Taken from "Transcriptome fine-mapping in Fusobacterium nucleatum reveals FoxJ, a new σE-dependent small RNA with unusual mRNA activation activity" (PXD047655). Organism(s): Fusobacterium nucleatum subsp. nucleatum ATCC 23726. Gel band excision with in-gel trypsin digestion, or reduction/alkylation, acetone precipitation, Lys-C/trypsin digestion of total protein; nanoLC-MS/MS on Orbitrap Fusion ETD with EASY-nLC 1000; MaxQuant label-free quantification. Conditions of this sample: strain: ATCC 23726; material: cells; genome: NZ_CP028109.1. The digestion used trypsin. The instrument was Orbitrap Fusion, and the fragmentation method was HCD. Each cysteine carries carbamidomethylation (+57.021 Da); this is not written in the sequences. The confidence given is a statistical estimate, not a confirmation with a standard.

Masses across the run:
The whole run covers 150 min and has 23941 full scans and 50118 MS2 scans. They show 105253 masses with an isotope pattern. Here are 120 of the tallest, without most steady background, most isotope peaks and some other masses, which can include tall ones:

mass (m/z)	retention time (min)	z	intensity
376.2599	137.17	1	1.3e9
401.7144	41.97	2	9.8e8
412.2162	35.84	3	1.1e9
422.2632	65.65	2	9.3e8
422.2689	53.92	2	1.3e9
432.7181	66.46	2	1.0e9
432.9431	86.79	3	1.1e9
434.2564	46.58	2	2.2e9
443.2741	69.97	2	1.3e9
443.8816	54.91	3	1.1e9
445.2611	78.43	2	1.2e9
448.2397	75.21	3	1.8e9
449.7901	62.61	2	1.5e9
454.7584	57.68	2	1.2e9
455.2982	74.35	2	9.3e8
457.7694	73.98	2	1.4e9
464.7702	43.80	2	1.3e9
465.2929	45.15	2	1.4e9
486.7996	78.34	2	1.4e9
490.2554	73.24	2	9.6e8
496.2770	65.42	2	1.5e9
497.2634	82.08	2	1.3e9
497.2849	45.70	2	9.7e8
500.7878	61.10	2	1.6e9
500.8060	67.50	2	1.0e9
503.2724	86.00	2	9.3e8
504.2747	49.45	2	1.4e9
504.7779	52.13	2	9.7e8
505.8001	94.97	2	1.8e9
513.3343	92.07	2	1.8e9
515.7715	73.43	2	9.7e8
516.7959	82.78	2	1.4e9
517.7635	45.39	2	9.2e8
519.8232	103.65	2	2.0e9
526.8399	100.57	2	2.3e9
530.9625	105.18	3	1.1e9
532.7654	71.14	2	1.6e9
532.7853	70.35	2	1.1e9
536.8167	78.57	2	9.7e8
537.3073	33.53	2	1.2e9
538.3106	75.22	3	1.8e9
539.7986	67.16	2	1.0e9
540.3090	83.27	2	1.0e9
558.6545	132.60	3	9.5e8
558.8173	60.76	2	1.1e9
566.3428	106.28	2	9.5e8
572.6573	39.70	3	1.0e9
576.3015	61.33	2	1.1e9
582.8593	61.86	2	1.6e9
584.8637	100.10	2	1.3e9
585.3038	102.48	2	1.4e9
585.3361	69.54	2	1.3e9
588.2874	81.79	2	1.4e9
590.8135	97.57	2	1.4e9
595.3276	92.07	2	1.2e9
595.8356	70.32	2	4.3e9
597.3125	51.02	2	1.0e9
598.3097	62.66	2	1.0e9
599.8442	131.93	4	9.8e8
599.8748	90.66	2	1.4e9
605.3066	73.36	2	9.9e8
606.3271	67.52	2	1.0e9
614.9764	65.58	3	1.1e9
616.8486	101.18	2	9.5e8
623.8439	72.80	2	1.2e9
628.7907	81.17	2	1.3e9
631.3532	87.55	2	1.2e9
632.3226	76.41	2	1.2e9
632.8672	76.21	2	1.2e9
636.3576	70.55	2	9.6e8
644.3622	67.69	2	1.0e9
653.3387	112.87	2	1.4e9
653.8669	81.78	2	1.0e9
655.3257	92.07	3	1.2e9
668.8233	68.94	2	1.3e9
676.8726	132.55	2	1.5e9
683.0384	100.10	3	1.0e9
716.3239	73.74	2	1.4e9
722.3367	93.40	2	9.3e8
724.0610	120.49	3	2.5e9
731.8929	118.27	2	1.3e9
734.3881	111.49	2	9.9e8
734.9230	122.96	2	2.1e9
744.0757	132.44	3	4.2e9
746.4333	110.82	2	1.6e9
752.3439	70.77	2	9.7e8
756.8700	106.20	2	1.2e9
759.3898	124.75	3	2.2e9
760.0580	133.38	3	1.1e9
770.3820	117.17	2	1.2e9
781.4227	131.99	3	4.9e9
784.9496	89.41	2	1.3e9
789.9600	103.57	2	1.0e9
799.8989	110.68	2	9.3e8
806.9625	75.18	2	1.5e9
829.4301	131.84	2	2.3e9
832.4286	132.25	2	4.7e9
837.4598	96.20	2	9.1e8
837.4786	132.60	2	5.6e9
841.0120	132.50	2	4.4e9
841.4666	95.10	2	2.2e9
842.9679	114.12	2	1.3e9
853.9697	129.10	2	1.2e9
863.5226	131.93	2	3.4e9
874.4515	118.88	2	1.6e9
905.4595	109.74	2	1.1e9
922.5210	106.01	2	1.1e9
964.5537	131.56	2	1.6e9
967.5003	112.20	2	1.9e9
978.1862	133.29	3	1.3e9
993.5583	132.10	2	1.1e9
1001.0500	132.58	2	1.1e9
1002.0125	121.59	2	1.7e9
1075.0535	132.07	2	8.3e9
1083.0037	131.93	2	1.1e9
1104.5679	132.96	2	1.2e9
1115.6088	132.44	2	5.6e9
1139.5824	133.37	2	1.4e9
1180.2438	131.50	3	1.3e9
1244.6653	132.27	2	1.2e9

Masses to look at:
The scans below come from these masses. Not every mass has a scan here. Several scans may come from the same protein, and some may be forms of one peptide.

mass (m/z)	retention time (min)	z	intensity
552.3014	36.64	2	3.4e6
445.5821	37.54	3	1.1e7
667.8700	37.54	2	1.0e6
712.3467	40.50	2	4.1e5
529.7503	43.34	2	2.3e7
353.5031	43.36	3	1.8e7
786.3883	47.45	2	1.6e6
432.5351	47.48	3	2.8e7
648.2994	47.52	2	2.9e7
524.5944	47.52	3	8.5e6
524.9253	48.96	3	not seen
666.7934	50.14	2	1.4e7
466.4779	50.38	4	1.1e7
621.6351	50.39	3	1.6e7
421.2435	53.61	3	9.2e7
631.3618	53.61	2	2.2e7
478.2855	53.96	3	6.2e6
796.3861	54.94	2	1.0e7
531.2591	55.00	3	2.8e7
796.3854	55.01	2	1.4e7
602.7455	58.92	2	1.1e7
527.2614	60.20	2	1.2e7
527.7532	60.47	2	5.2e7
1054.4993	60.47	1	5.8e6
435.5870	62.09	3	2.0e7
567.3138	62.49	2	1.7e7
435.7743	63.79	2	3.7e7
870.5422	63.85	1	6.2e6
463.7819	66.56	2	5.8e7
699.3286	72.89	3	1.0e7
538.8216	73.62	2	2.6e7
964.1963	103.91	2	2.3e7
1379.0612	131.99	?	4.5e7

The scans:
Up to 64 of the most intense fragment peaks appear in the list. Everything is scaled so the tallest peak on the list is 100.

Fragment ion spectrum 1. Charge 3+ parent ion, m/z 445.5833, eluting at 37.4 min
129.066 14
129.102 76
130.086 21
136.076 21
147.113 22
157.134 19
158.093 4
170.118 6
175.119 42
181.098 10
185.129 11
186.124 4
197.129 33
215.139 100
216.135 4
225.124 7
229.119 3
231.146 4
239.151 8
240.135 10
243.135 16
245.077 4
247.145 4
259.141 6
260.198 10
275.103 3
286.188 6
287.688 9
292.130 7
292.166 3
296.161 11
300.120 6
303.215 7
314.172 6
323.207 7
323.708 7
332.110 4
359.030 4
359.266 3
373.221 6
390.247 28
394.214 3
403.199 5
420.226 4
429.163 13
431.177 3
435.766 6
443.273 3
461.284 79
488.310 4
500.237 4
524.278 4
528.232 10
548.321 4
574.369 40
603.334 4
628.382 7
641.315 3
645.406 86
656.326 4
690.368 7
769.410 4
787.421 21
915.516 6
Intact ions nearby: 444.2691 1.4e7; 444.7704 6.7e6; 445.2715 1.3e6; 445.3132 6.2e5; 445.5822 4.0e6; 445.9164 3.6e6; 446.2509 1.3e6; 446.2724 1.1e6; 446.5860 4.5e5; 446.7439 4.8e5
Assignment: KYQKPSDEVLK
Match confidence: secure, 99%
Competing matches: n/a
Fragment assignments: y1-H2O+ (129.10), y1-NH3+ (130.09), imm. Y (136.08), y1+ (147.11), y2+ (260.20), b2+ (292.17), y3+ (359.27), y7++ (394.21), b3-NH3+ (403.20), b3+ (420.23), y4+ (488.31), b4+ (548.32), y5+ (603.33), y6+ (690.37), y7-H2O+ (769.41), y7+ (787.42), y8+ (915.52)
Looks chimeric with: EIALASKR (2+, m/z 444.27): y1+ (175.12), b2+ (243.14), y2+ (303.22), b3+ (314.17), y3+ (390.25), y4+ (461.28), y5+ (574.37), y6+ (645.41)

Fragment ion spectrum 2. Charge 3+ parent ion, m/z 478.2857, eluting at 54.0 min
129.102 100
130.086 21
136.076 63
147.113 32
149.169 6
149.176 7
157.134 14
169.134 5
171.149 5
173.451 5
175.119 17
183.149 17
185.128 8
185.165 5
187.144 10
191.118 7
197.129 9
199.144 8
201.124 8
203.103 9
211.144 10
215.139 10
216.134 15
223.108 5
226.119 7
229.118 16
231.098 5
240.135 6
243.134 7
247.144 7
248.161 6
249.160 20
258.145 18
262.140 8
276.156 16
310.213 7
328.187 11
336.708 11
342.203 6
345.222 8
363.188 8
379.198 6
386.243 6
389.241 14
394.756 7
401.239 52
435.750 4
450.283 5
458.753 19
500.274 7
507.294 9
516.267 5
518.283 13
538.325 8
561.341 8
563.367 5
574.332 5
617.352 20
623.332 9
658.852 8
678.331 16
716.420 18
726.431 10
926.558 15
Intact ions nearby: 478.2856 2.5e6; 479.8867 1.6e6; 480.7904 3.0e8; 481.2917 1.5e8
Assignment: KYSKPIVVEIEK
Match confidence: secure, 99%
Competing matches: n/a
Fragment assignments: y1-H2O+ (129.10), y1-NH3+ (130.09), imm. Y (136.08), y1+ (147.11), y2-H2O+ (258.15), y2+ (276.16), internal PIV (310.21), internal VVE (328.19), internal VEI (342.20), b3+ (379.20), y3+ (389.24), y4-H2O+ (500.27), b4+ (507.29), y4+ (518.28), internal PIVVE (538.33), y5+ (617.35), y6+ (716.42), y8+ (926.56)

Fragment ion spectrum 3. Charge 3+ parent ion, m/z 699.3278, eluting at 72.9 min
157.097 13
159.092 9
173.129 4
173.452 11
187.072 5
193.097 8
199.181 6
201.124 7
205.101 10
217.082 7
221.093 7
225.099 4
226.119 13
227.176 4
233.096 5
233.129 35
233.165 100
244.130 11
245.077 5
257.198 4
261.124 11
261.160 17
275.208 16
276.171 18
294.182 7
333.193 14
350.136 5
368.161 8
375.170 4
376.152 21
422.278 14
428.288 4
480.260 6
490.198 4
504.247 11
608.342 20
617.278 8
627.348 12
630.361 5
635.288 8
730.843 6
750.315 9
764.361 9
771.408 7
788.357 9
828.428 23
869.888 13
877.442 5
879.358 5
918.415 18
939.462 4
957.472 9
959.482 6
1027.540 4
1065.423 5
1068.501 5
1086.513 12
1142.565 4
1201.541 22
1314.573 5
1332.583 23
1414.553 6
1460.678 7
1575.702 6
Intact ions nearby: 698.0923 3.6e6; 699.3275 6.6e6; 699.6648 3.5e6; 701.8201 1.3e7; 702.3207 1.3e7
Assignment: FIPYDKMDEEGYGEFKK
Match confidence: secure, 99%
Competing matches: n/a
Fragment assignments: internal EG (187.07), internal GY-CO (193.10), internal DE-CO (217.08), internal GY (221.09), internal PY-CO (233.13), a2+ (233.17), internal DK (244.13), internal DE (245.08), y2-H2O+ (257.20), internal PY (261.12), b2+ (261.16), y2+ (275.21), internal FK (276.17), internal EGY (350.14), internal DKM (375.17), internal PYD (376.15), y3+ (422.28), internal DKMD (490.20), internal PYDK (504.25), y5+ (608.34), internal PYDKM (635.29), y12++ (730.84), internal PYDKMD (750.32), y6+ (771.41), y13++ (788.36), y7+ (828.43), y14++ (869.89), y15++ (918.42), y8-H2O+ (939.46), y8+ (957.47), y9-H2O+ (1068.50), y9+ (1086.51), y10+ (1201.54), y11-H2O+ (1314.57), y11+ (1332.58), y12+ (1460.68), y13+ (1575.70)

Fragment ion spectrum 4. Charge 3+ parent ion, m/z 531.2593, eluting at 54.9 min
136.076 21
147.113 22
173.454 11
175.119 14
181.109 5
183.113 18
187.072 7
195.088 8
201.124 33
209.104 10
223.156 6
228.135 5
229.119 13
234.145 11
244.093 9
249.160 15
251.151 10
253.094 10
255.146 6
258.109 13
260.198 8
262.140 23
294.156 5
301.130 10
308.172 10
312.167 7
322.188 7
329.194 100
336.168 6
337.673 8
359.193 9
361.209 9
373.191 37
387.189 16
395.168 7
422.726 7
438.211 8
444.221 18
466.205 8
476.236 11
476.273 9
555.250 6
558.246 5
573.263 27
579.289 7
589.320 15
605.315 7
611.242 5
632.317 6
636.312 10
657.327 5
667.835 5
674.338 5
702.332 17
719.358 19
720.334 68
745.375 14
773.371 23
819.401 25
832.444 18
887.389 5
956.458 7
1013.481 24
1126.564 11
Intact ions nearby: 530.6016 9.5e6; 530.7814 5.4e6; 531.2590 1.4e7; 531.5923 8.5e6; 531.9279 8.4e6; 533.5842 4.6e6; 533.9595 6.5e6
Assignment: AGEAHLGHVFEDGPR
Match confidence: secure, 99%
Competing matches: n/a
Fragment assignments: y1+ (175.12), internal AH-CO (181.11), internal GE (187.07), internal GH (195.09), internal AH (209.10), internal HL-CO (223.16), internal HL (251.15), y2-NH3+ (255.15), b3+ (258.11), internal GHV (294.16), internal HLG (308.17), y3-NH3+ (312.17), internal AHL (322.19), y3+ (329.19), b8++ (387.19), internal GEAH (395.17), a5+ (438.21), y4+ (444.22), b5+ (466.21), y5-H2O+ (555.25), y5+ (573.26), b6+ (579.29), y11++ (632.32), b7+ (636.31), y12++ (667.84), y6+ (720.33), a8+ (745.38), b8+ (773.37), y7+ (819.40), y8+ (956.46), y9+ (1013.48), y10+ (1126.56)
Looks chimeric with: EVLNESELK (2+, m/z 530.78): y1+ (147.11), b2+ (229.12), y2+ (260.20), y4+ (476.27), y5+ (605.32), y6+ (719.36), y7+ (832.44)

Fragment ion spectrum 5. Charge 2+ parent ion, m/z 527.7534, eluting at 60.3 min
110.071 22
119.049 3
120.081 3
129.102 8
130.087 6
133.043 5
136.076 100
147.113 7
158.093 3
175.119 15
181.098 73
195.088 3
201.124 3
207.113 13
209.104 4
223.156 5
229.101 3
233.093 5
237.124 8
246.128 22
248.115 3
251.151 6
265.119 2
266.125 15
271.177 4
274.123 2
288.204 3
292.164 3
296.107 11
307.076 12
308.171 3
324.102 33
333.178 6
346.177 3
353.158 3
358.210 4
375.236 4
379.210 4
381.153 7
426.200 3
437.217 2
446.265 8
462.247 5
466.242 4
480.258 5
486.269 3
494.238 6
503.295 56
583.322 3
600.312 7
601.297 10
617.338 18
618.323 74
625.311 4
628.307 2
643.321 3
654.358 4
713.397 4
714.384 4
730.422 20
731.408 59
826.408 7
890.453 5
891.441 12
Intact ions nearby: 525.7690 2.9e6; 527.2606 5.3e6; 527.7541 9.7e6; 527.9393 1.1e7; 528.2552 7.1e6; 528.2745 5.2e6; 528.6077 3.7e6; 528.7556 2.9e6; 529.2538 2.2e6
Assignment: YCIN(deam)GASLR
Match confidence: secure, 99%
Competing matches: n/a
Fragment assignments: imm. C(cam) (133.04), imm. Y (136.08), y1-NH3+ (158.09), y1+ (175.12), internal SL (201.12), internal CI-CO (246.13), y2-NH3+ (271.18), internal CI (274.12), y2+ (288.20), a2+ (296.11), b2+ (324.10), y3-NH3+ (358.21), y3+ (375.24), y8-H2O++ (437.22), y5-NH3+ (486.27), y5+ (503.30), y6-H2O+ (600.31), y6-NH3+ (601.30), y6+ (618.32), y7-H2O+ (713.40), y7-NH3+ (714.38), y7+ (731.41), y8+ (891.44)

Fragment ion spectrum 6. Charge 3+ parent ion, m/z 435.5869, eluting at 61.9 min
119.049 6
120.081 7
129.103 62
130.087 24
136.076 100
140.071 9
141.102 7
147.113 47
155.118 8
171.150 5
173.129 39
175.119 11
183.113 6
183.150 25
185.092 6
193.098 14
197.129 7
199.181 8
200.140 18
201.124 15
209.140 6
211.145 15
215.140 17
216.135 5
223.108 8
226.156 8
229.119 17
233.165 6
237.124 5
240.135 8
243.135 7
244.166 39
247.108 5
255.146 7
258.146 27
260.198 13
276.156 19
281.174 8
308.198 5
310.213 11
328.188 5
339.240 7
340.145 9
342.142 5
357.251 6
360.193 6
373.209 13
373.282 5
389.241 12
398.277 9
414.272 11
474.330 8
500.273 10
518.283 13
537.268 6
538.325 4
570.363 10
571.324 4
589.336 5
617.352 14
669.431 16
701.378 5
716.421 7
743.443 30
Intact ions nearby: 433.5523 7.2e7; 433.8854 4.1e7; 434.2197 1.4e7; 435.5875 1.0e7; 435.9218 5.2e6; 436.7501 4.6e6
Compared with scan 2, this peptide measures about 128.10 Da lighter. Shared peaks include that scan's y1+, y2+, y3+, y4+, y5+ and y6+.
Assignment: YSKPIVVEIEK
Match confidence: secure, 99%
Competing matches: n/a
Fragment assignments: y1-H2O+ (129.10), y1-NH3+ (130.09), imm. Y (136.08), y1+ (147.11), a2+ (223.11), y2-H2O+ (258.15), y2+ (276.16), internal PIV (310.21), internal VVE (328.19), internal KPI (339.24), y3+ (389.24), y4-H2O+ (500.27), y4+ (518.28), internal PIVVE (538.33), b5-H2O+ (571.32), b5+ (589.34), y5+ (617.35), y6+ (716.42)

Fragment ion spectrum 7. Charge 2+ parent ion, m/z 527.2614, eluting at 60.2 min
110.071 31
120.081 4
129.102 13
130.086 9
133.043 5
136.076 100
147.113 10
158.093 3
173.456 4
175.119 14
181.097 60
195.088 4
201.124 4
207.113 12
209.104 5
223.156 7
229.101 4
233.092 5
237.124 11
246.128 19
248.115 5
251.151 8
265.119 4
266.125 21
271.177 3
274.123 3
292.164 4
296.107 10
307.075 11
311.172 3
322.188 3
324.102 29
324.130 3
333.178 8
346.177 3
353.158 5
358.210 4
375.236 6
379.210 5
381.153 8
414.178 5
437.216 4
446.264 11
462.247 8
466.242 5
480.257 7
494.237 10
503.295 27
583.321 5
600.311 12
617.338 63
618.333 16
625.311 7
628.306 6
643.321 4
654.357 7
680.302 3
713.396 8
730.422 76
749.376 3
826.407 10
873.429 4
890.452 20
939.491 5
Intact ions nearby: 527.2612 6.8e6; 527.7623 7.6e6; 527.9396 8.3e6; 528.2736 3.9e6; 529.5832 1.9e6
Compared with scan 5, this peptide measures about 0.98 Da lighter. The peaks in common include that scan's b2+, y1+, y3+ and y5+. Shifted by that mass: scan 5's y6+ to 617.34, y7+ to 730.42, y8+ to 890.45.
Assignment: YCINGASLR
Match confidence: secure, 99%
Competing matches: n/a
Fragment assignments: imm. C(cam) (133.04), imm. Y (136.08), y1-NH3+ (158.09), y1+ (175.12), internal SL (201.12), internal CI-CO (246.13), y2-NH3+ (271.18), internal CI (274.12), a2+ (296.11), b2+ (324.10), y3-NH3+ (358.21), y3+ (375.24), y8-NH3++ (437.22), y5+ (503.30), y6-NH3+ (600.31), y6+ (617.34), y7-NH3+ (713.40), y7+ (730.42), y8-NH3+ (873.43), y8+ (890.45)
Looks chimeric with: AGHLTYLGDAHIGEK (3+, m/z 527.94): y1+ (147.11), b3+ (266.13), y3+ (333.18), b4+ (379.21), y4+ (446.26), b5+ (480.26), y5+ (583.32), b6+ (643.32), y6+ (654.36), y8+ (826.41), y9+ (939.49)

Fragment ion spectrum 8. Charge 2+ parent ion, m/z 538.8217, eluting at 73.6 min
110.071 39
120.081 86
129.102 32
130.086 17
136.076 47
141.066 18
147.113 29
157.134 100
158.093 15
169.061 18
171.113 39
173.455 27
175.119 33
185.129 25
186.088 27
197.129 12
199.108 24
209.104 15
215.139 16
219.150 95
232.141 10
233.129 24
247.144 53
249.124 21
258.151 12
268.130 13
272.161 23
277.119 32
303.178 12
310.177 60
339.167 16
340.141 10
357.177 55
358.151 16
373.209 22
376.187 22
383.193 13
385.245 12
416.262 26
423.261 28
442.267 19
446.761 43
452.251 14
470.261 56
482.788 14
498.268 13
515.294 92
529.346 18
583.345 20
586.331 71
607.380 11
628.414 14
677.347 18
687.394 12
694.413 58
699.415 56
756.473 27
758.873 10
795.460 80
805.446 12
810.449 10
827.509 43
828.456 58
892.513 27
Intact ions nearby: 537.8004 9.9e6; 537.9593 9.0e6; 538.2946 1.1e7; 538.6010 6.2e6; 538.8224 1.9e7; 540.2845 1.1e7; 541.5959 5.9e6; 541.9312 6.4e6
Assignment: ALPTSAIIYK
Match confidence: secure, 99%
Competing matches: n/a
Fragment assignments: y1-H2O+ (129.10), y1-NH3+ (130.09), imm. Y (136.08), y1+ (147.11), a2+ (157.13), b2+ (185.13), internal SAI (272.16), y2+ (310.18), internal PTSA (357.18), internal TSAI (373.21), internal SAII (385.25), y3+ (423.26), a5+ (442.27), y8++ (446.76), b5-H2O+ (452.25), b5+ (470.26), internal PTSAII (583.35), y5+ (607.38), y6+ (694.41), y7+ (795.46), y8+ (892.51)
Looks chimeric with: VFEIAPSVGR (2+, m/z 537.80): y1+ (175.12), y2+ (232.14), b2+ (247.14), b3+ (376.19), y5+ (515.29), y6+ (586.33), y7+ (699.42), y8+ (828.46)

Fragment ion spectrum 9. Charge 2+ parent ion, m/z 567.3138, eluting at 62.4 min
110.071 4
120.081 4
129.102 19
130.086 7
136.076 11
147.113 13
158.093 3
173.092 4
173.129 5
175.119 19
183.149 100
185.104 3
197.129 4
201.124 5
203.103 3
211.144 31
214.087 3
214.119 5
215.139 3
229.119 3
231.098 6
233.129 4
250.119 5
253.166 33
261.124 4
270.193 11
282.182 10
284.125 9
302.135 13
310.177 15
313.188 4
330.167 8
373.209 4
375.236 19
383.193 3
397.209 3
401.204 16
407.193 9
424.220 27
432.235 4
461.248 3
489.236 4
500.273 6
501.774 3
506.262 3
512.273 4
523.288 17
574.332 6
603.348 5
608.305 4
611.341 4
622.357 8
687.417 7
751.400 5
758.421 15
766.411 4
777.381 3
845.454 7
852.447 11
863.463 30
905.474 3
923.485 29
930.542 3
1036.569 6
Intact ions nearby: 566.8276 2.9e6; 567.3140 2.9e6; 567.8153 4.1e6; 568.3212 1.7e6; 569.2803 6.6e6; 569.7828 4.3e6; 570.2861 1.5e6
Assignment: PIATEVVNYK
Match confidence: secure, 99%
Competing matches: n/a
Fragment assignments: y1-H2O+ (129.10), y1-NH3+ (130.09), imm. Y (136.08), y1+ (147.11), internal AT (173.09), a2+ (183.15), internal EV-CO (201.12), internal TE-CO (203.10), b2+ (211.14), internal VN (214.12), internal EV (229.12), internal TE (231.10), b3+ (282.18), internal ATE-H2O (284.13), internal ATE (302.14), y2+ (310.18), internal VVN (313.19), internal TEV (330.17), internal ATEV (401.20), y3-NH3+ (407.19), y3+ (424.22), y4-NH3+ (506.26), b5+ (512.27), y4+ (523.29), b6+ (611.34), y5+ (622.36), y6+ (751.40), y7+ (852.45), y8-H2O+ (905.47), y8+ (923.49), y9+ (1036.57)

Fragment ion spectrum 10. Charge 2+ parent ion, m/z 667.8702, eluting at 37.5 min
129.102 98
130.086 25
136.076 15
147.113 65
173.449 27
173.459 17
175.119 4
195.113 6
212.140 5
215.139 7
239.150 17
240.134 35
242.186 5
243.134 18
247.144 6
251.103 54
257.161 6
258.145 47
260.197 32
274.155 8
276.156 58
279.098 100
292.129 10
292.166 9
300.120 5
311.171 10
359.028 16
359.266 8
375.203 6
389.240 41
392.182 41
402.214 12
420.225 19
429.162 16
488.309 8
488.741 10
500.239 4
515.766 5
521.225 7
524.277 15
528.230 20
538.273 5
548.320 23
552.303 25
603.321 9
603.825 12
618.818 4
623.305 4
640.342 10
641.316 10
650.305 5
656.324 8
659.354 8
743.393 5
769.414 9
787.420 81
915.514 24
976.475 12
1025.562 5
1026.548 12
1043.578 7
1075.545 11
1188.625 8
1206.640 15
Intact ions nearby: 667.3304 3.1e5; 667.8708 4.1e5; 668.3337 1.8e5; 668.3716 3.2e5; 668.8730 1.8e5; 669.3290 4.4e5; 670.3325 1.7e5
Same neutral mass as scan 1, at another charge and at about the same time. Recurring here: that scan's b3+, b4+, y1+, y2+, y3+, y4+, y7+ and y8+.
Assignment: KYQKPSDEVLK
Match confidence: secure, 99%
Competing matches: n/a
Fragment assignments: y1-H2O+ (129.10), y1-NH3+ (130.09), imm. Y (136.08), y1+ (147.11), y2-H2O+ (242.19), y2+ (260.20), b2-H2O+ (274.16), b2+ (292.17), internal PSD (300.12), y3+ (359.27), b3-H2O+ (402.21), b3+ (420.23), internal PSDE (429.16), y4+ (488.31), b8++ (488.74), internal PSDEV (528.23), b9++ (538.27), b4+ (548.32), y10++ (603.83), internal PSDEVL (641.32), precursor-NH3++ (659.35), y7-H2O+ (769.41), y7+ (787.42), y8+ (915.51), b8+ (976.48), y9-H2O+ (1025.56), y9-NH3+ (1026.55), y9+ (1043.58), b9+ (1075.55), b10+ (1188.63), y10+ (1206.64)

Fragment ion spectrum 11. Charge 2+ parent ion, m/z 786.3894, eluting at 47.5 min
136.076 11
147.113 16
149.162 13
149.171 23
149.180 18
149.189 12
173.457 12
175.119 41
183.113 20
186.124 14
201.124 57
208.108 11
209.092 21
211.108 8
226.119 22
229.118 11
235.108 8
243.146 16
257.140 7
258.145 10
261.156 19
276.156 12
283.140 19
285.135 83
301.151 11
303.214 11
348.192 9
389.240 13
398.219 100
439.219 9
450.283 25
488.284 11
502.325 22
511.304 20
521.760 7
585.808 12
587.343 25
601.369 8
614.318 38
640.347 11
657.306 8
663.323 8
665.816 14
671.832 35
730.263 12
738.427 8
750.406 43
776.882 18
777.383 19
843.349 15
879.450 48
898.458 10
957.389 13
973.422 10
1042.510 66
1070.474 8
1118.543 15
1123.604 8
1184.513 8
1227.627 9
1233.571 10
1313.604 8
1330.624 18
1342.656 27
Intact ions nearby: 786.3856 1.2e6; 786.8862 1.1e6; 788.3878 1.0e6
Assignment: KNPNGYCHINLNK
Match confidence: probable, 90%
Competing matches: n/a
Fragment assignments: imm. Y (136.08), y1+ (147.11), b2-NH3+ (226.12), b2+ (243.15), y2+ (261.16), y4+ (488.28), y5+ (601.37), b6-NH3+ (657.31), y6+ (738.43), precursor-H2O++ (777.38), y7+ (898.46), y9+ (1118.54)

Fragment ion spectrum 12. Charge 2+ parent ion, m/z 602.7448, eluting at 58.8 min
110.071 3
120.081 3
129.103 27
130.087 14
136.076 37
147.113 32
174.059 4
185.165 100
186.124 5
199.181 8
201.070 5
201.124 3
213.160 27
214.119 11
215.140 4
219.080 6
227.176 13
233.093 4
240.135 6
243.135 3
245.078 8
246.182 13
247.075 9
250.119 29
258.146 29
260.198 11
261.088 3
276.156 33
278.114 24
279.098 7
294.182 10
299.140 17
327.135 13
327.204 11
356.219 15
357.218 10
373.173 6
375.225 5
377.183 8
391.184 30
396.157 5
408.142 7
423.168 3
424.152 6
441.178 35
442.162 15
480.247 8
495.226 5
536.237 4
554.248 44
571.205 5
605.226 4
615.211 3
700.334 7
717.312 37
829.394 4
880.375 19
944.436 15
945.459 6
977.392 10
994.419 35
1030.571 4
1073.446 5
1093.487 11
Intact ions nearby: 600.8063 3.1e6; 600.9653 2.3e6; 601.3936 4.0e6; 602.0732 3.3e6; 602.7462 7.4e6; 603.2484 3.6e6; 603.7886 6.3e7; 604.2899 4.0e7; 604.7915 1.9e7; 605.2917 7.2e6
Assignment: MDEEGYGEFK
Match confidence: probable, 90%
Competing matches: n/a
Fragment assignments: imm. F (120.08), y1-H2O+ (129.10), y1-NH3+ (130.09), imm. Y (136.08), y1+ (147.11), a2+ (219.08), b2+ (247.08), y2+ (294.18), y4+ (480.25), y6+ (700.33), y9+ (1073.45)

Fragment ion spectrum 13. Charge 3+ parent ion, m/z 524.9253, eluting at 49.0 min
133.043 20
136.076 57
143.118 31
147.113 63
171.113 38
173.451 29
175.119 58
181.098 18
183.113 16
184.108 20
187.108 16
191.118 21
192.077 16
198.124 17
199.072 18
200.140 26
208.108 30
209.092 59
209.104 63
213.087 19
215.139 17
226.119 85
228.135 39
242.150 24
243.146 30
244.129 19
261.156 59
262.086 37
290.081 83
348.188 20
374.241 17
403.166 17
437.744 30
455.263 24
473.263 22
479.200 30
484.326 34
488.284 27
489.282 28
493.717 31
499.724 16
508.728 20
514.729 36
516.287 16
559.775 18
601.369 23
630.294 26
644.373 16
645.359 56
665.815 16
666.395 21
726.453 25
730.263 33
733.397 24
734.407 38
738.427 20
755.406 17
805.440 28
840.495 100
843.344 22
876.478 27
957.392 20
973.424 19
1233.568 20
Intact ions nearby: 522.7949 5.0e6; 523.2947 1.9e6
Relative to scan 11, the neutral mass is about 0.99 Da heavier. Recurring here: scan 11's b2+, y1+, y2+, y4+, y5+ and y6+.
Assignment: KNPN(deam)GYCHINLNK
Match confidence: secure, 98%
Competing matches: n/a
Fragment assignments: imm. C(cam) (133.04), imm. Y (136.08), y1+ (147.11), b2-NH3+ (226.12), b2+ (243.15), y2-NH3+ (244.13), y2+ (261.16), y3+ (374.24), internal INLN (455.26), y4+ (488.28), y9++ (559.78), y5+ (601.37), y11++ (665.82), internal PN(deam)GYCH (730.26), y6+ (738.43), y10+ (1233.57)

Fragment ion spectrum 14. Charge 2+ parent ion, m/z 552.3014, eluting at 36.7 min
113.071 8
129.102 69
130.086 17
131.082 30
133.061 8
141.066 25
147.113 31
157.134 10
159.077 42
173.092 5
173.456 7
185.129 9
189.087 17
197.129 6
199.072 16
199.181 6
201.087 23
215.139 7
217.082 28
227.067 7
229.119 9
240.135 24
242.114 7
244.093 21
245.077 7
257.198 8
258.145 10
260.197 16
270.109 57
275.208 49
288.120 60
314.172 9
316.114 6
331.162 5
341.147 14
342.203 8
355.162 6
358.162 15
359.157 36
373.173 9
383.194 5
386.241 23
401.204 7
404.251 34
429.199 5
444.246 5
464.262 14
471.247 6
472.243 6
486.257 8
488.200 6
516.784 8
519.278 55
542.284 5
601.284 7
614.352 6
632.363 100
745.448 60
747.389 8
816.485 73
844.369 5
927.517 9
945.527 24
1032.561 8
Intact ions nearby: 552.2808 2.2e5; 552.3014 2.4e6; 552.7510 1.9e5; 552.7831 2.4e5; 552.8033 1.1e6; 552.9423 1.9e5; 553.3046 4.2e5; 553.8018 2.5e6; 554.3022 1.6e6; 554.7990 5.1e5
Assignment: ASEAIIDEKK
Match confidence: secure, 99%
Competing matches: n/a
Fragment assignments: y1-H2O+ (129.10), y1-NH3+ (130.09), a2+ (131.08), b2-H2O+ (141.07), y1+ (147.11), internal AI-CO (157.13), b2+ (159.08), internal EA-CO (173.09), internal AI (185.13), internal SE-CO (189.09), internal SE-H2O (199.07), internal EA (201.09), internal SE (217.08), internal DE-H2O (227.07), internal ID (229.12), internal EK-H2O (240.14), internal DE (245.08), y2-H2O+ (257.20), internal EK (258.15), b3-H2O+ (270.11), y2+ (275.21), b3+ (288.12), internal EAI (314.17), a4+ (331.16), b4-H2O+ (341.15), internal IID (342.20), internal DEK-H2O (355.16), internal IDE (358.16), b4+ (359.16), internal DEK (373.17), y3-H2O+ (386.24), internal SEAI (401.20), y3+ (404.25), a5+ (444.25), y8-H2O++ (464.26), internal IIDE (471.25), b5+ (472.24), internal IDEK (486.26), y9++ (516.78), y4+ (519.28), y5-H2O+ (614.35), y5+ (632.36), y6+ (745.45), y7+ (816.49), y8-H2O+ (927.52), y8+ (945.53), y9+ (1032.56)

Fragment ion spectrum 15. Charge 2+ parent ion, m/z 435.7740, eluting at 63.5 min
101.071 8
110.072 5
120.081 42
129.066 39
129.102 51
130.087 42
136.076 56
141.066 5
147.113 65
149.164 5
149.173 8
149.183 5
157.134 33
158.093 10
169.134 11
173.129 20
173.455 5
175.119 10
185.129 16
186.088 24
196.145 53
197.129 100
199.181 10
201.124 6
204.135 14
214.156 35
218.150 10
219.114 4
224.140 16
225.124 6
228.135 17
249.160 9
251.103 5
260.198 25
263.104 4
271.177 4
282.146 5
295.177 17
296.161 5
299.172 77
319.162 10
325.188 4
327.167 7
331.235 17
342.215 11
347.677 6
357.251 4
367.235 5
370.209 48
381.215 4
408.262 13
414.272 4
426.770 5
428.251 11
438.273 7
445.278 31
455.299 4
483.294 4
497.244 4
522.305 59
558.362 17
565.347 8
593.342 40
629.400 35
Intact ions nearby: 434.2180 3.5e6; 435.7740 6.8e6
Assignment: QIALNAIK
Match confidence: secure, 99%
Competing matches: n/a
Fragment assignments: a1+ (101.07), y1-H2O+ (129.10), y1-NH3+ (130.09), y1+ (147.11), a2+ (214.16), b2-H2O+ (224.14), b2-NH3+ (225.12), y2+ (260.20), b3-H2O+ (295.18), b3-NH3+ (296.16), internal ALN (299.17), y3+ (331.24), internal ALNA (370.21), b4-H2O+ (408.26), precursor-H2O++ (426.77), y4-NH3+ (428.25), y4+ (445.28), b5-H2O+ (522.31), y5+ (558.36), b6-H2O+ (593.34), y6+ (629.40)

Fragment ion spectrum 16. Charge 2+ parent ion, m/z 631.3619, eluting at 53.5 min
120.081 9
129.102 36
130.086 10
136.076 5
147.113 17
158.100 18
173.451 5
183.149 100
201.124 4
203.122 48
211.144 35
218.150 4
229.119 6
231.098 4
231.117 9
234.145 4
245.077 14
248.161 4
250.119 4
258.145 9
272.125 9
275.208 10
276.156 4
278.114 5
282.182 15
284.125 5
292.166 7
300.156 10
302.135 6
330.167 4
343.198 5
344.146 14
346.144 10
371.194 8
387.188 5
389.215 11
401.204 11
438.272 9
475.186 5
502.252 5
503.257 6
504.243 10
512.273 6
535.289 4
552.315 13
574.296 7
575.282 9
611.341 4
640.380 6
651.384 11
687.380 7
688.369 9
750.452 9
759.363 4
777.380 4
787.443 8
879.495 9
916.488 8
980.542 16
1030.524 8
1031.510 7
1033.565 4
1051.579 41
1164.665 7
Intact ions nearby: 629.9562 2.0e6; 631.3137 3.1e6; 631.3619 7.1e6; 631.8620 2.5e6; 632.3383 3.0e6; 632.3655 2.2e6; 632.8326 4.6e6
Compared with scan 9, the neutral mass is about 128.10 Da heavier. Recurring here: scan 9's b2+, b3+, b5+, b6+ and y1+. Shifted by that mass: scan 9's y2+ to 438.27 (y3+ here), y3+ to 552.32 (y4+ here), y4+ to 651.38 (y5+ here), y5+ to 750.45 (y6+ here), y6+ to 879.50 (y7+ here).
Assignment: PIATEVVNYKK
Match confidence: secure, 99%
Competing matches: n/a
Fragment assignments: y1-H2O+ (129.10), y1-NH3+ (130.09), imm. Y (136.08), y1+ (147.11), a2+ (183.15), internal EV-CO (201.12), b2+ (211.14), internal EV (229.12), internal TE (231.10), internal NY-CO (250.12), y2+ (275.21), internal NY (278.11), b3+ (282.18), internal ATE-H2O (284.13), internal YK (292.17), internal ATE (302.14), internal TEV (330.17), internal ATEV (401.20), y3+ (438.27), b5+ (512.27), y4-NH3+ (535.29), y4+ (552.32), b6+ (611.34), y5+ (651.38), y6+ (750.45), y7+ (879.50), y8+ (980.54), y9-H2O+ (1033.57), y9+ (1051.58), y10+ (1164.67)

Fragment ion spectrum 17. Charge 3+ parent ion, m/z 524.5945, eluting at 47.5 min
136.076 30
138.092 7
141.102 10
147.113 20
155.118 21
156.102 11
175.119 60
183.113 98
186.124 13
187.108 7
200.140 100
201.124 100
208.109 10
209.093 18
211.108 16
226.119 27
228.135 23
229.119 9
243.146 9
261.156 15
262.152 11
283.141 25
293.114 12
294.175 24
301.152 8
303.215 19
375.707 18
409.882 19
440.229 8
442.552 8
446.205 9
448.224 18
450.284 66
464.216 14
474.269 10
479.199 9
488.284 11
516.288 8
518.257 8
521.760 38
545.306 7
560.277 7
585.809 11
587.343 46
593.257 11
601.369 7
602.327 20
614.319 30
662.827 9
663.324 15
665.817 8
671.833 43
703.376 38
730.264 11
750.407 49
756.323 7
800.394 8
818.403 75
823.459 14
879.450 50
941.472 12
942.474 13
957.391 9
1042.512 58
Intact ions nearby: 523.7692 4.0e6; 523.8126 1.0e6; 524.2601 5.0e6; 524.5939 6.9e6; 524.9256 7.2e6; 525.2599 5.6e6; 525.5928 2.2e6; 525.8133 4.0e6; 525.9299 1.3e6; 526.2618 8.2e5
The same neutral mass as scan 11, in a different charge state and at about the same time. Recurring here: that scan's b2+, y1+, y2+, y4+ and y5+.
Assignment: KNPNGYCHINLNK
Match confidence: probable, 90%
Competing matches: n/a
Fragment assignments: imm. Y (136.08), y1+ (147.11), b2-NH3+ (226.12), b2+ (243.15), y2+ (261.16), y4+ (488.28), y5+ (601.37)
Looks chimeric with: NIDTGAGLER (2+, m/z 523.27): y1+ (175.12), b2+ (228.14), y4+ (474.27), y5+ (545.31), y6+ (602.33), y7+ (703.38), y8+ (818.40)

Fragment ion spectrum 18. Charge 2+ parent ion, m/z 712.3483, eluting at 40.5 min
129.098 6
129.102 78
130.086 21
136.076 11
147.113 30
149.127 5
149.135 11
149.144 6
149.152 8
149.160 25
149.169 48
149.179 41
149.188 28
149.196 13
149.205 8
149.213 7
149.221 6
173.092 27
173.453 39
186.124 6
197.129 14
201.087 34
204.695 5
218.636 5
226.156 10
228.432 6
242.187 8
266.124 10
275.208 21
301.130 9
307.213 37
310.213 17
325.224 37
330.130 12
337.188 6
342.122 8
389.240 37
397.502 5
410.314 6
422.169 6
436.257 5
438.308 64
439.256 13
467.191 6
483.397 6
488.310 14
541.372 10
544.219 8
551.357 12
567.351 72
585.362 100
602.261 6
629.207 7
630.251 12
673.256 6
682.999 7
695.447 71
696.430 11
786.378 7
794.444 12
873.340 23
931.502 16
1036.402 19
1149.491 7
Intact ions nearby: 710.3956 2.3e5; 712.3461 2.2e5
Assignment: AEEYHQDYLKK
Match confidence: secure, 99%
Competing matches: n/a
Fragment assignments: y1-H2O+ (129.10), y1-NH3+ (130.09), imm. Y (136.08), y1+ (147.11), a2+ (173.09), b2+ (201.09), y2+ (275.21), b3+ (330.13), internal YHQD (544.22), y4+ (551.36), a5+ (602.26), b5+ (630.25), y6+ (794.44), b7+ (873.34), y7+ (931.50), b8+ (1036.40), b9+ (1149.49)

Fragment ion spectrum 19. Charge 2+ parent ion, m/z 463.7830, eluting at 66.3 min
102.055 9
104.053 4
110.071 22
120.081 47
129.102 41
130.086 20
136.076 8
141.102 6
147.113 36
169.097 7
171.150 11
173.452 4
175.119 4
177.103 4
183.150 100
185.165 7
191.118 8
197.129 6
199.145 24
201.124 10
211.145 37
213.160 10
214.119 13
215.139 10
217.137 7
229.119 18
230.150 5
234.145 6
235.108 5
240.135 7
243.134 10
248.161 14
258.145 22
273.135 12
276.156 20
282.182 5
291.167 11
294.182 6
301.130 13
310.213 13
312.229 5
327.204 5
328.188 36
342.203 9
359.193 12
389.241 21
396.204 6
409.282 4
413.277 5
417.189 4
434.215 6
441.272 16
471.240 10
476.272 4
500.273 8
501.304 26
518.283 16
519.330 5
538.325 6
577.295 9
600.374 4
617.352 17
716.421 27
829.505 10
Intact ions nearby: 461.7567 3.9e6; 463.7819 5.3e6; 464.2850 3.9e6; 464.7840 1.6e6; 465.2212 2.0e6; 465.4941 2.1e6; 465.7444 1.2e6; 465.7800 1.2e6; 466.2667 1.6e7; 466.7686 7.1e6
Against scan 6, the neutral mass is about 378.19 Da lighter. Recurring here: scan 6's y1+, y2+, y3+, y4+, y5+ and y6+. Moved by the same mass: scan 6's b5+ to 211.15 (b2+ here).
Assignment: PIVVEIEK
Match confidence: secure, 99%
Competing matches: n/a
Fragment assignments: imm. E (102.06), y1-H2O+ (129.10), y1-NH3+ (130.09), y1+ (147.11), a2+ (183.15), b2+ (211.15), y2-H2O+ (258.15), y2+ (276.16), b3+ (310.21), internal IVV (312.23), internal VVE (328.19), internal VEI (342.20), y3+ (389.24), b4+ (409.28), internal IVVE (441.27), y4-H2O+ (500.27), y4+ (518.28), b5+ (538.33), y5+ (617.35), y6+ (716.42), y7+ (829.51)

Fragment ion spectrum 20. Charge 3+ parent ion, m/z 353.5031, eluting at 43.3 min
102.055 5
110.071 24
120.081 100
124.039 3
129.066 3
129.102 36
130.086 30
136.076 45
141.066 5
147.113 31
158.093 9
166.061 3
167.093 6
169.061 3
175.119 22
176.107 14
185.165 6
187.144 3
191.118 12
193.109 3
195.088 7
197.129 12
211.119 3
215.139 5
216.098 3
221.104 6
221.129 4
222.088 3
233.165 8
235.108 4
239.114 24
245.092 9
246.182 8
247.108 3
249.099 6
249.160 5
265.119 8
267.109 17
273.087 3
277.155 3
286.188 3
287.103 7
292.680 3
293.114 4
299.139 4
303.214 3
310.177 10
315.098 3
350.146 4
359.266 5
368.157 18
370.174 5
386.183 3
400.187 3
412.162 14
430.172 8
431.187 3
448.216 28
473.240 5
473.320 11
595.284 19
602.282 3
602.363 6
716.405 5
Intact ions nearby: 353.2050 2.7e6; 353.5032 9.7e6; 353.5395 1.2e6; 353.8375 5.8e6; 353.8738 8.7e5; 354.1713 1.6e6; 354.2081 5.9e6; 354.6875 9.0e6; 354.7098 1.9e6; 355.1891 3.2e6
Assignment: AFTHEYYK
Match confidence: secure, 98%
Competing matches: n/a
Fragment assignments: imm. E (102.06), imm. H (110.07), imm. F (120.08), y1-H2O+ (129.10), y1-NH3+ (130.09), imm. Y (136.08), y1+ (147.11), a2+ (191.12), y2+ (310.18), internal THE-H2O (350.15), internal THE (368.16), y5++ (370.17), internal FTH (386.18), internal HEY-H2O (412.16), internal HEY (430.17), y3+ (473.24), y4+ (602.28)

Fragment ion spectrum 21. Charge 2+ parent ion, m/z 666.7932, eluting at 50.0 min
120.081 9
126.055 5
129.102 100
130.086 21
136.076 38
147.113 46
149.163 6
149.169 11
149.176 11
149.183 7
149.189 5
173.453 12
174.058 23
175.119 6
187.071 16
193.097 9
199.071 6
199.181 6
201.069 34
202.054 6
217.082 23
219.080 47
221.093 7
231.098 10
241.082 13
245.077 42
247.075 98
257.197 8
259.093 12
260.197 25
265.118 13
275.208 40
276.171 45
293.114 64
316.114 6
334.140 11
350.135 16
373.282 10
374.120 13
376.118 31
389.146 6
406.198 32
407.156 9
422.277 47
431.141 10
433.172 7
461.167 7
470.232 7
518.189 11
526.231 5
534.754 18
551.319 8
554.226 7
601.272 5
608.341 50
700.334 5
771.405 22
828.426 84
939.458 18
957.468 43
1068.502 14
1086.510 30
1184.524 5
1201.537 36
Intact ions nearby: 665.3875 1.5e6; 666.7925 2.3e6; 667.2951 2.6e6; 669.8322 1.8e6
Relative to scan 12, this peptide measures about 128.10 Da heavier. Recurring here: that scan's b2+ and y1+. Moved by the same mass: scan 12's y2+ to 422.28 (y3+ here), y4+ to 608.34 (y5+ here), y6+ to 828.43 (y7+ here), y9+ to 1201.54 (y10+ here).
Assignment: MDEEGYGEFKK
Match confidence: secure, 99%
Competing matches: n/a
Fragment assignments: imm. F (120.08), y1-H2O+ (129.10), y1-NH3+ (130.09), imm. Y (136.08), y1+ (147.11), internal EG (187.07), internal GY-CO (193.10), internal DE-CO (217.08), a2+ (219.08), internal GY (221.09), internal EE-CO (231.10), internal EE-H2O (241.08), internal DE (245.08), b2+ (247.08), y2-H2O+ (257.20), internal EE (259.09), y2+ (275.21), internal FK (276.17), internal EEG (316.11), internal GEF (334.14), internal EGY (350.14), internal DEE (374.12), b3+ (376.12), internal EGYG (407.16), y3+ (422.28), internal DEEG (431.14), y8-H2O++ (470.23), y9-H2O++ (534.75), y4+ (551.32), y10++ (601.27), y5+ (608.34), y6+ (771.41), y7+ (828.43), y8-H2O+ (939.46), y8+ (957.47), y9-H2O+ (1068.50), y9+ (1086.51), y10+ (1201.54)

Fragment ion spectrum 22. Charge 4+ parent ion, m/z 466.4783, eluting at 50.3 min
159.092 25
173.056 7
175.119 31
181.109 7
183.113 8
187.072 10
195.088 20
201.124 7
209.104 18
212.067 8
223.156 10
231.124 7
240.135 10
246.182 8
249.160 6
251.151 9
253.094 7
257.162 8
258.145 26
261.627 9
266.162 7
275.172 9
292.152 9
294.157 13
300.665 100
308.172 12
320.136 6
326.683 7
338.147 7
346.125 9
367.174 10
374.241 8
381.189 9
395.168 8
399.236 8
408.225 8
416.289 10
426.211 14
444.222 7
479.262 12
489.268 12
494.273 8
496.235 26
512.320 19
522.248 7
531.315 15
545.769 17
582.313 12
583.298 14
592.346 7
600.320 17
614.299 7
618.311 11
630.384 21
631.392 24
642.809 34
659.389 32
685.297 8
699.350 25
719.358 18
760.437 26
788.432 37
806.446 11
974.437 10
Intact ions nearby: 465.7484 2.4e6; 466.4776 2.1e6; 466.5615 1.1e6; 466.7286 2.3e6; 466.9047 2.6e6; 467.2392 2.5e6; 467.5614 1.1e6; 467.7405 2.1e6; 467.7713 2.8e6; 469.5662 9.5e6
Assignment: AGEAHLGHVFEDGPRDR
Match confidence: probable, 90%
Competing matches: n/a
Fragment assignments: y1+ (175.12), y5-NH3++ (292.15), internal GHV (294.16), y5++ (300.67), internal HLG (308.17), internal EAH-H2O (320.14), internal EAH (338.15), internal GEAH (395.17), internal DGPR (426.21), y8++ (496.24), y9++ (545.77), y5-H2O+ (582.31), y5-NH3+ (583.30), y5+ (600.32), y10++ (614.30), y11++ (642.81), y12++ (699.35), y8-NH3+ (974.44)
Looks chimeric with: KHDIWTEDVQK (3+, m/z 466.91): b2+ (266.16), y2+ (275.17), y3+ (374.24), b3+ (381.19), y4+ (489.27), b4+ (494.27), y5+ (618.31), y6+ (719.36)

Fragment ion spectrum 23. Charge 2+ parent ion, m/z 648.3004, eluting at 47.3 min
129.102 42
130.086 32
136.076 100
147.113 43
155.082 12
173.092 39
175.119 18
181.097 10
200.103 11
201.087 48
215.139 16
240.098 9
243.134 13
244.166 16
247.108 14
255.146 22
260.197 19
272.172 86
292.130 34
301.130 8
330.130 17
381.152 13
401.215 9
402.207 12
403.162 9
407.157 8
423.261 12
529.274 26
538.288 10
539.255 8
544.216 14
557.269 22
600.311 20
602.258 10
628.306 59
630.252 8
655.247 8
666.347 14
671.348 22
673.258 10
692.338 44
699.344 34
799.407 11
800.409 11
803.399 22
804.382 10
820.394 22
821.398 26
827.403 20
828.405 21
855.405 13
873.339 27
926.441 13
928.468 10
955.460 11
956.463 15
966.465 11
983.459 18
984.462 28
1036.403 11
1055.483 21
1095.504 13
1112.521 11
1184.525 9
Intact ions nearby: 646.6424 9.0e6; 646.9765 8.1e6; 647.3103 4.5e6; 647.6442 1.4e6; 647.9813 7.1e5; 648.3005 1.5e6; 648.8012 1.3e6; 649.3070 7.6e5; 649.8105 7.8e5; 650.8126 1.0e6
Compared with scan 18, the neutral mass is about 128.10 Da lighter. Shared peaks include scan 18's b2+, b3+, b5+, b7+, b8+ and y1+. Moved by the same mass: that scan's y4+ to 423.26 (y3+ here), y6+ to 666.35 (y5+ here), y7+ to 803.40 (y6+ here).
Assignment: AEEYHQDYLK
Match confidence: secure, 99%
Competing matches: n/a
Fragment assignments: y1-H2O+ (129.10), y1-NH3+ (130.09), imm. Y (136.08), y1+ (147.11), a2+ (173.09), b2+ (201.09), y2+ (260.20), b3+ (330.13), internal HQD (381.15), y6++ (402.21), internal QDY (407.16), y3+ (423.26), y4+ (538.29), y8-H2O++ (539.26), internal YHQD (544.22), a5+ (602.26), b5+ (630.25), y5+ (666.35), y6+ (803.40), b7+ (873.34), y7+ (966.47), b8+ (1036.40), y8+ (1095.50)

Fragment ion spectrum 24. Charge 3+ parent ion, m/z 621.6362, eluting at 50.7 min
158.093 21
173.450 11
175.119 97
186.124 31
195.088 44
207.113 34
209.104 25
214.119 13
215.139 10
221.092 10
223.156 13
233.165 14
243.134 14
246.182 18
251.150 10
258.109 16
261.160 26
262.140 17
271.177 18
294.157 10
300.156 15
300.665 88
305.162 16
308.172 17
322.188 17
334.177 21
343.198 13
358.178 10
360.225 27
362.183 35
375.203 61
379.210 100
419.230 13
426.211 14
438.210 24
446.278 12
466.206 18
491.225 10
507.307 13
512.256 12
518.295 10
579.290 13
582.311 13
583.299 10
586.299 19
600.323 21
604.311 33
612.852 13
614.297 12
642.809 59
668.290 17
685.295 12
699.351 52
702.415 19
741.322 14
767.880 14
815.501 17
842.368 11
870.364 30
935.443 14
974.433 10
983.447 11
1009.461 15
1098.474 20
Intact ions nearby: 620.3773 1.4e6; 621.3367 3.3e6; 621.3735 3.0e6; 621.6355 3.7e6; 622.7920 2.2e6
The same neutral mass as scan 22, at another charge and at about the same time. The peaks in common include that scan's y1+, y5+, y5++, y10++, y11++ and y12++.
Assignment: AGEAHLGHVFEDGPRDR
Match confidence: secure, 99%
Competing matches: n/a
Fragment assignments: y1-NH3+ (158.09), y1+ (175.12), b3+ (258.11), internal GHV (294.16), y5++ (300.67), internal HLG (308.17), internal AHL (322.19), y6++ (358.18), internal AHLG (379.21), internal DGPR (426.21), a5+ (438.21), b5+ (466.21), b6+ (579.29), y5-H2O+ (582.31), y5-NH3+ (583.30), y5+ (600.32), y10++ (614.30), y11++ (642.81), y12++ (699.35), y13++ (767.88), y8-NH3+ (974.43)

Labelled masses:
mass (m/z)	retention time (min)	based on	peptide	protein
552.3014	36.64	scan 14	ASEAIIDEKK	msrB
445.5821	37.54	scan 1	KYQKPSDEVLK	msrB
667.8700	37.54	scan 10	KYQKPSDEVLK	msrB
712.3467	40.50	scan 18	AEEYHQDYLKK	msrB
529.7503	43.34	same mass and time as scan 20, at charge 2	AFTHEYYK	msrB
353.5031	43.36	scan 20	AFTHEYYK	msrB
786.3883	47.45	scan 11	KNPNGYCHINLNK	msrB
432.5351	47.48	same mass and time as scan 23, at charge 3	AEEYHQDYLK	msrB
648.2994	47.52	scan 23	AEEYHQDYLK	msrB
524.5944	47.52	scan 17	KNPNGYCHINLNK	msrB
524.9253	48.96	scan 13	KNPN(deam)GYCHINLNK	msrB
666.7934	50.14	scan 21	MDEEGYGEFKK	msrB
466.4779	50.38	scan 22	AGEAHLGHVFEDGPRDR	msrB
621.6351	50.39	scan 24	AGEAHLGHVFEDGPRDR	msrB
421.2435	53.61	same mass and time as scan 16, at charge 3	PIATEVVNYKK	msrB
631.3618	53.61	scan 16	PIATEVVNYKK	msrB
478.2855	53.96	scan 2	KYSKPIVVEIEK	msrB
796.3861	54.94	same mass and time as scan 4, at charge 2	AGEAHLGHVFEDGPR	msrB
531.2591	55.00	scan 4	AGEAHLGHVFEDGPR	msrB
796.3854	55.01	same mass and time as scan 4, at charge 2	AGEAHLGHVFEDGPR	msrB
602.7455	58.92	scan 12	MDEEGYGEFK	msrB
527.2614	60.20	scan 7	YCINGASLR	msrB
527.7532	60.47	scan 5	YCIN(deam)GASLR	msrB
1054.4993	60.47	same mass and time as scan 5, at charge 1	YCIN(deam)GASLR	msrB
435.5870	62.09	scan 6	YSKPIVVEIEK	msrB
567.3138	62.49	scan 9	PIATEVVNYK	msrB
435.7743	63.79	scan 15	QIALNAIK	msrB
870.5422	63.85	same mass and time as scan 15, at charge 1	QIALNAIK	msrB
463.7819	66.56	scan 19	PIVVEIEK	msrB
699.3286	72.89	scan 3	FIPYDKMDEEGYGEFKK	msrB
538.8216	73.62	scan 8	ALPTSAIIYK	msrB
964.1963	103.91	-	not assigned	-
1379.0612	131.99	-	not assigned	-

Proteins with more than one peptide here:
- Scans 1, 2, 3, 4, 5, 6, 7, 8, 9, 10, 11, 12, 13, 14, 15, 16, 17, 18, 19, 20, 21, 22, 23 and 24: 19 peptides of Multifunctional fusion protein (msrB, D5RDT2). These scans cover residues 137-146, 287-294, 299-310, 317-359, 378-385, 420-430, 445-461 and 466-491 of its 494 residues.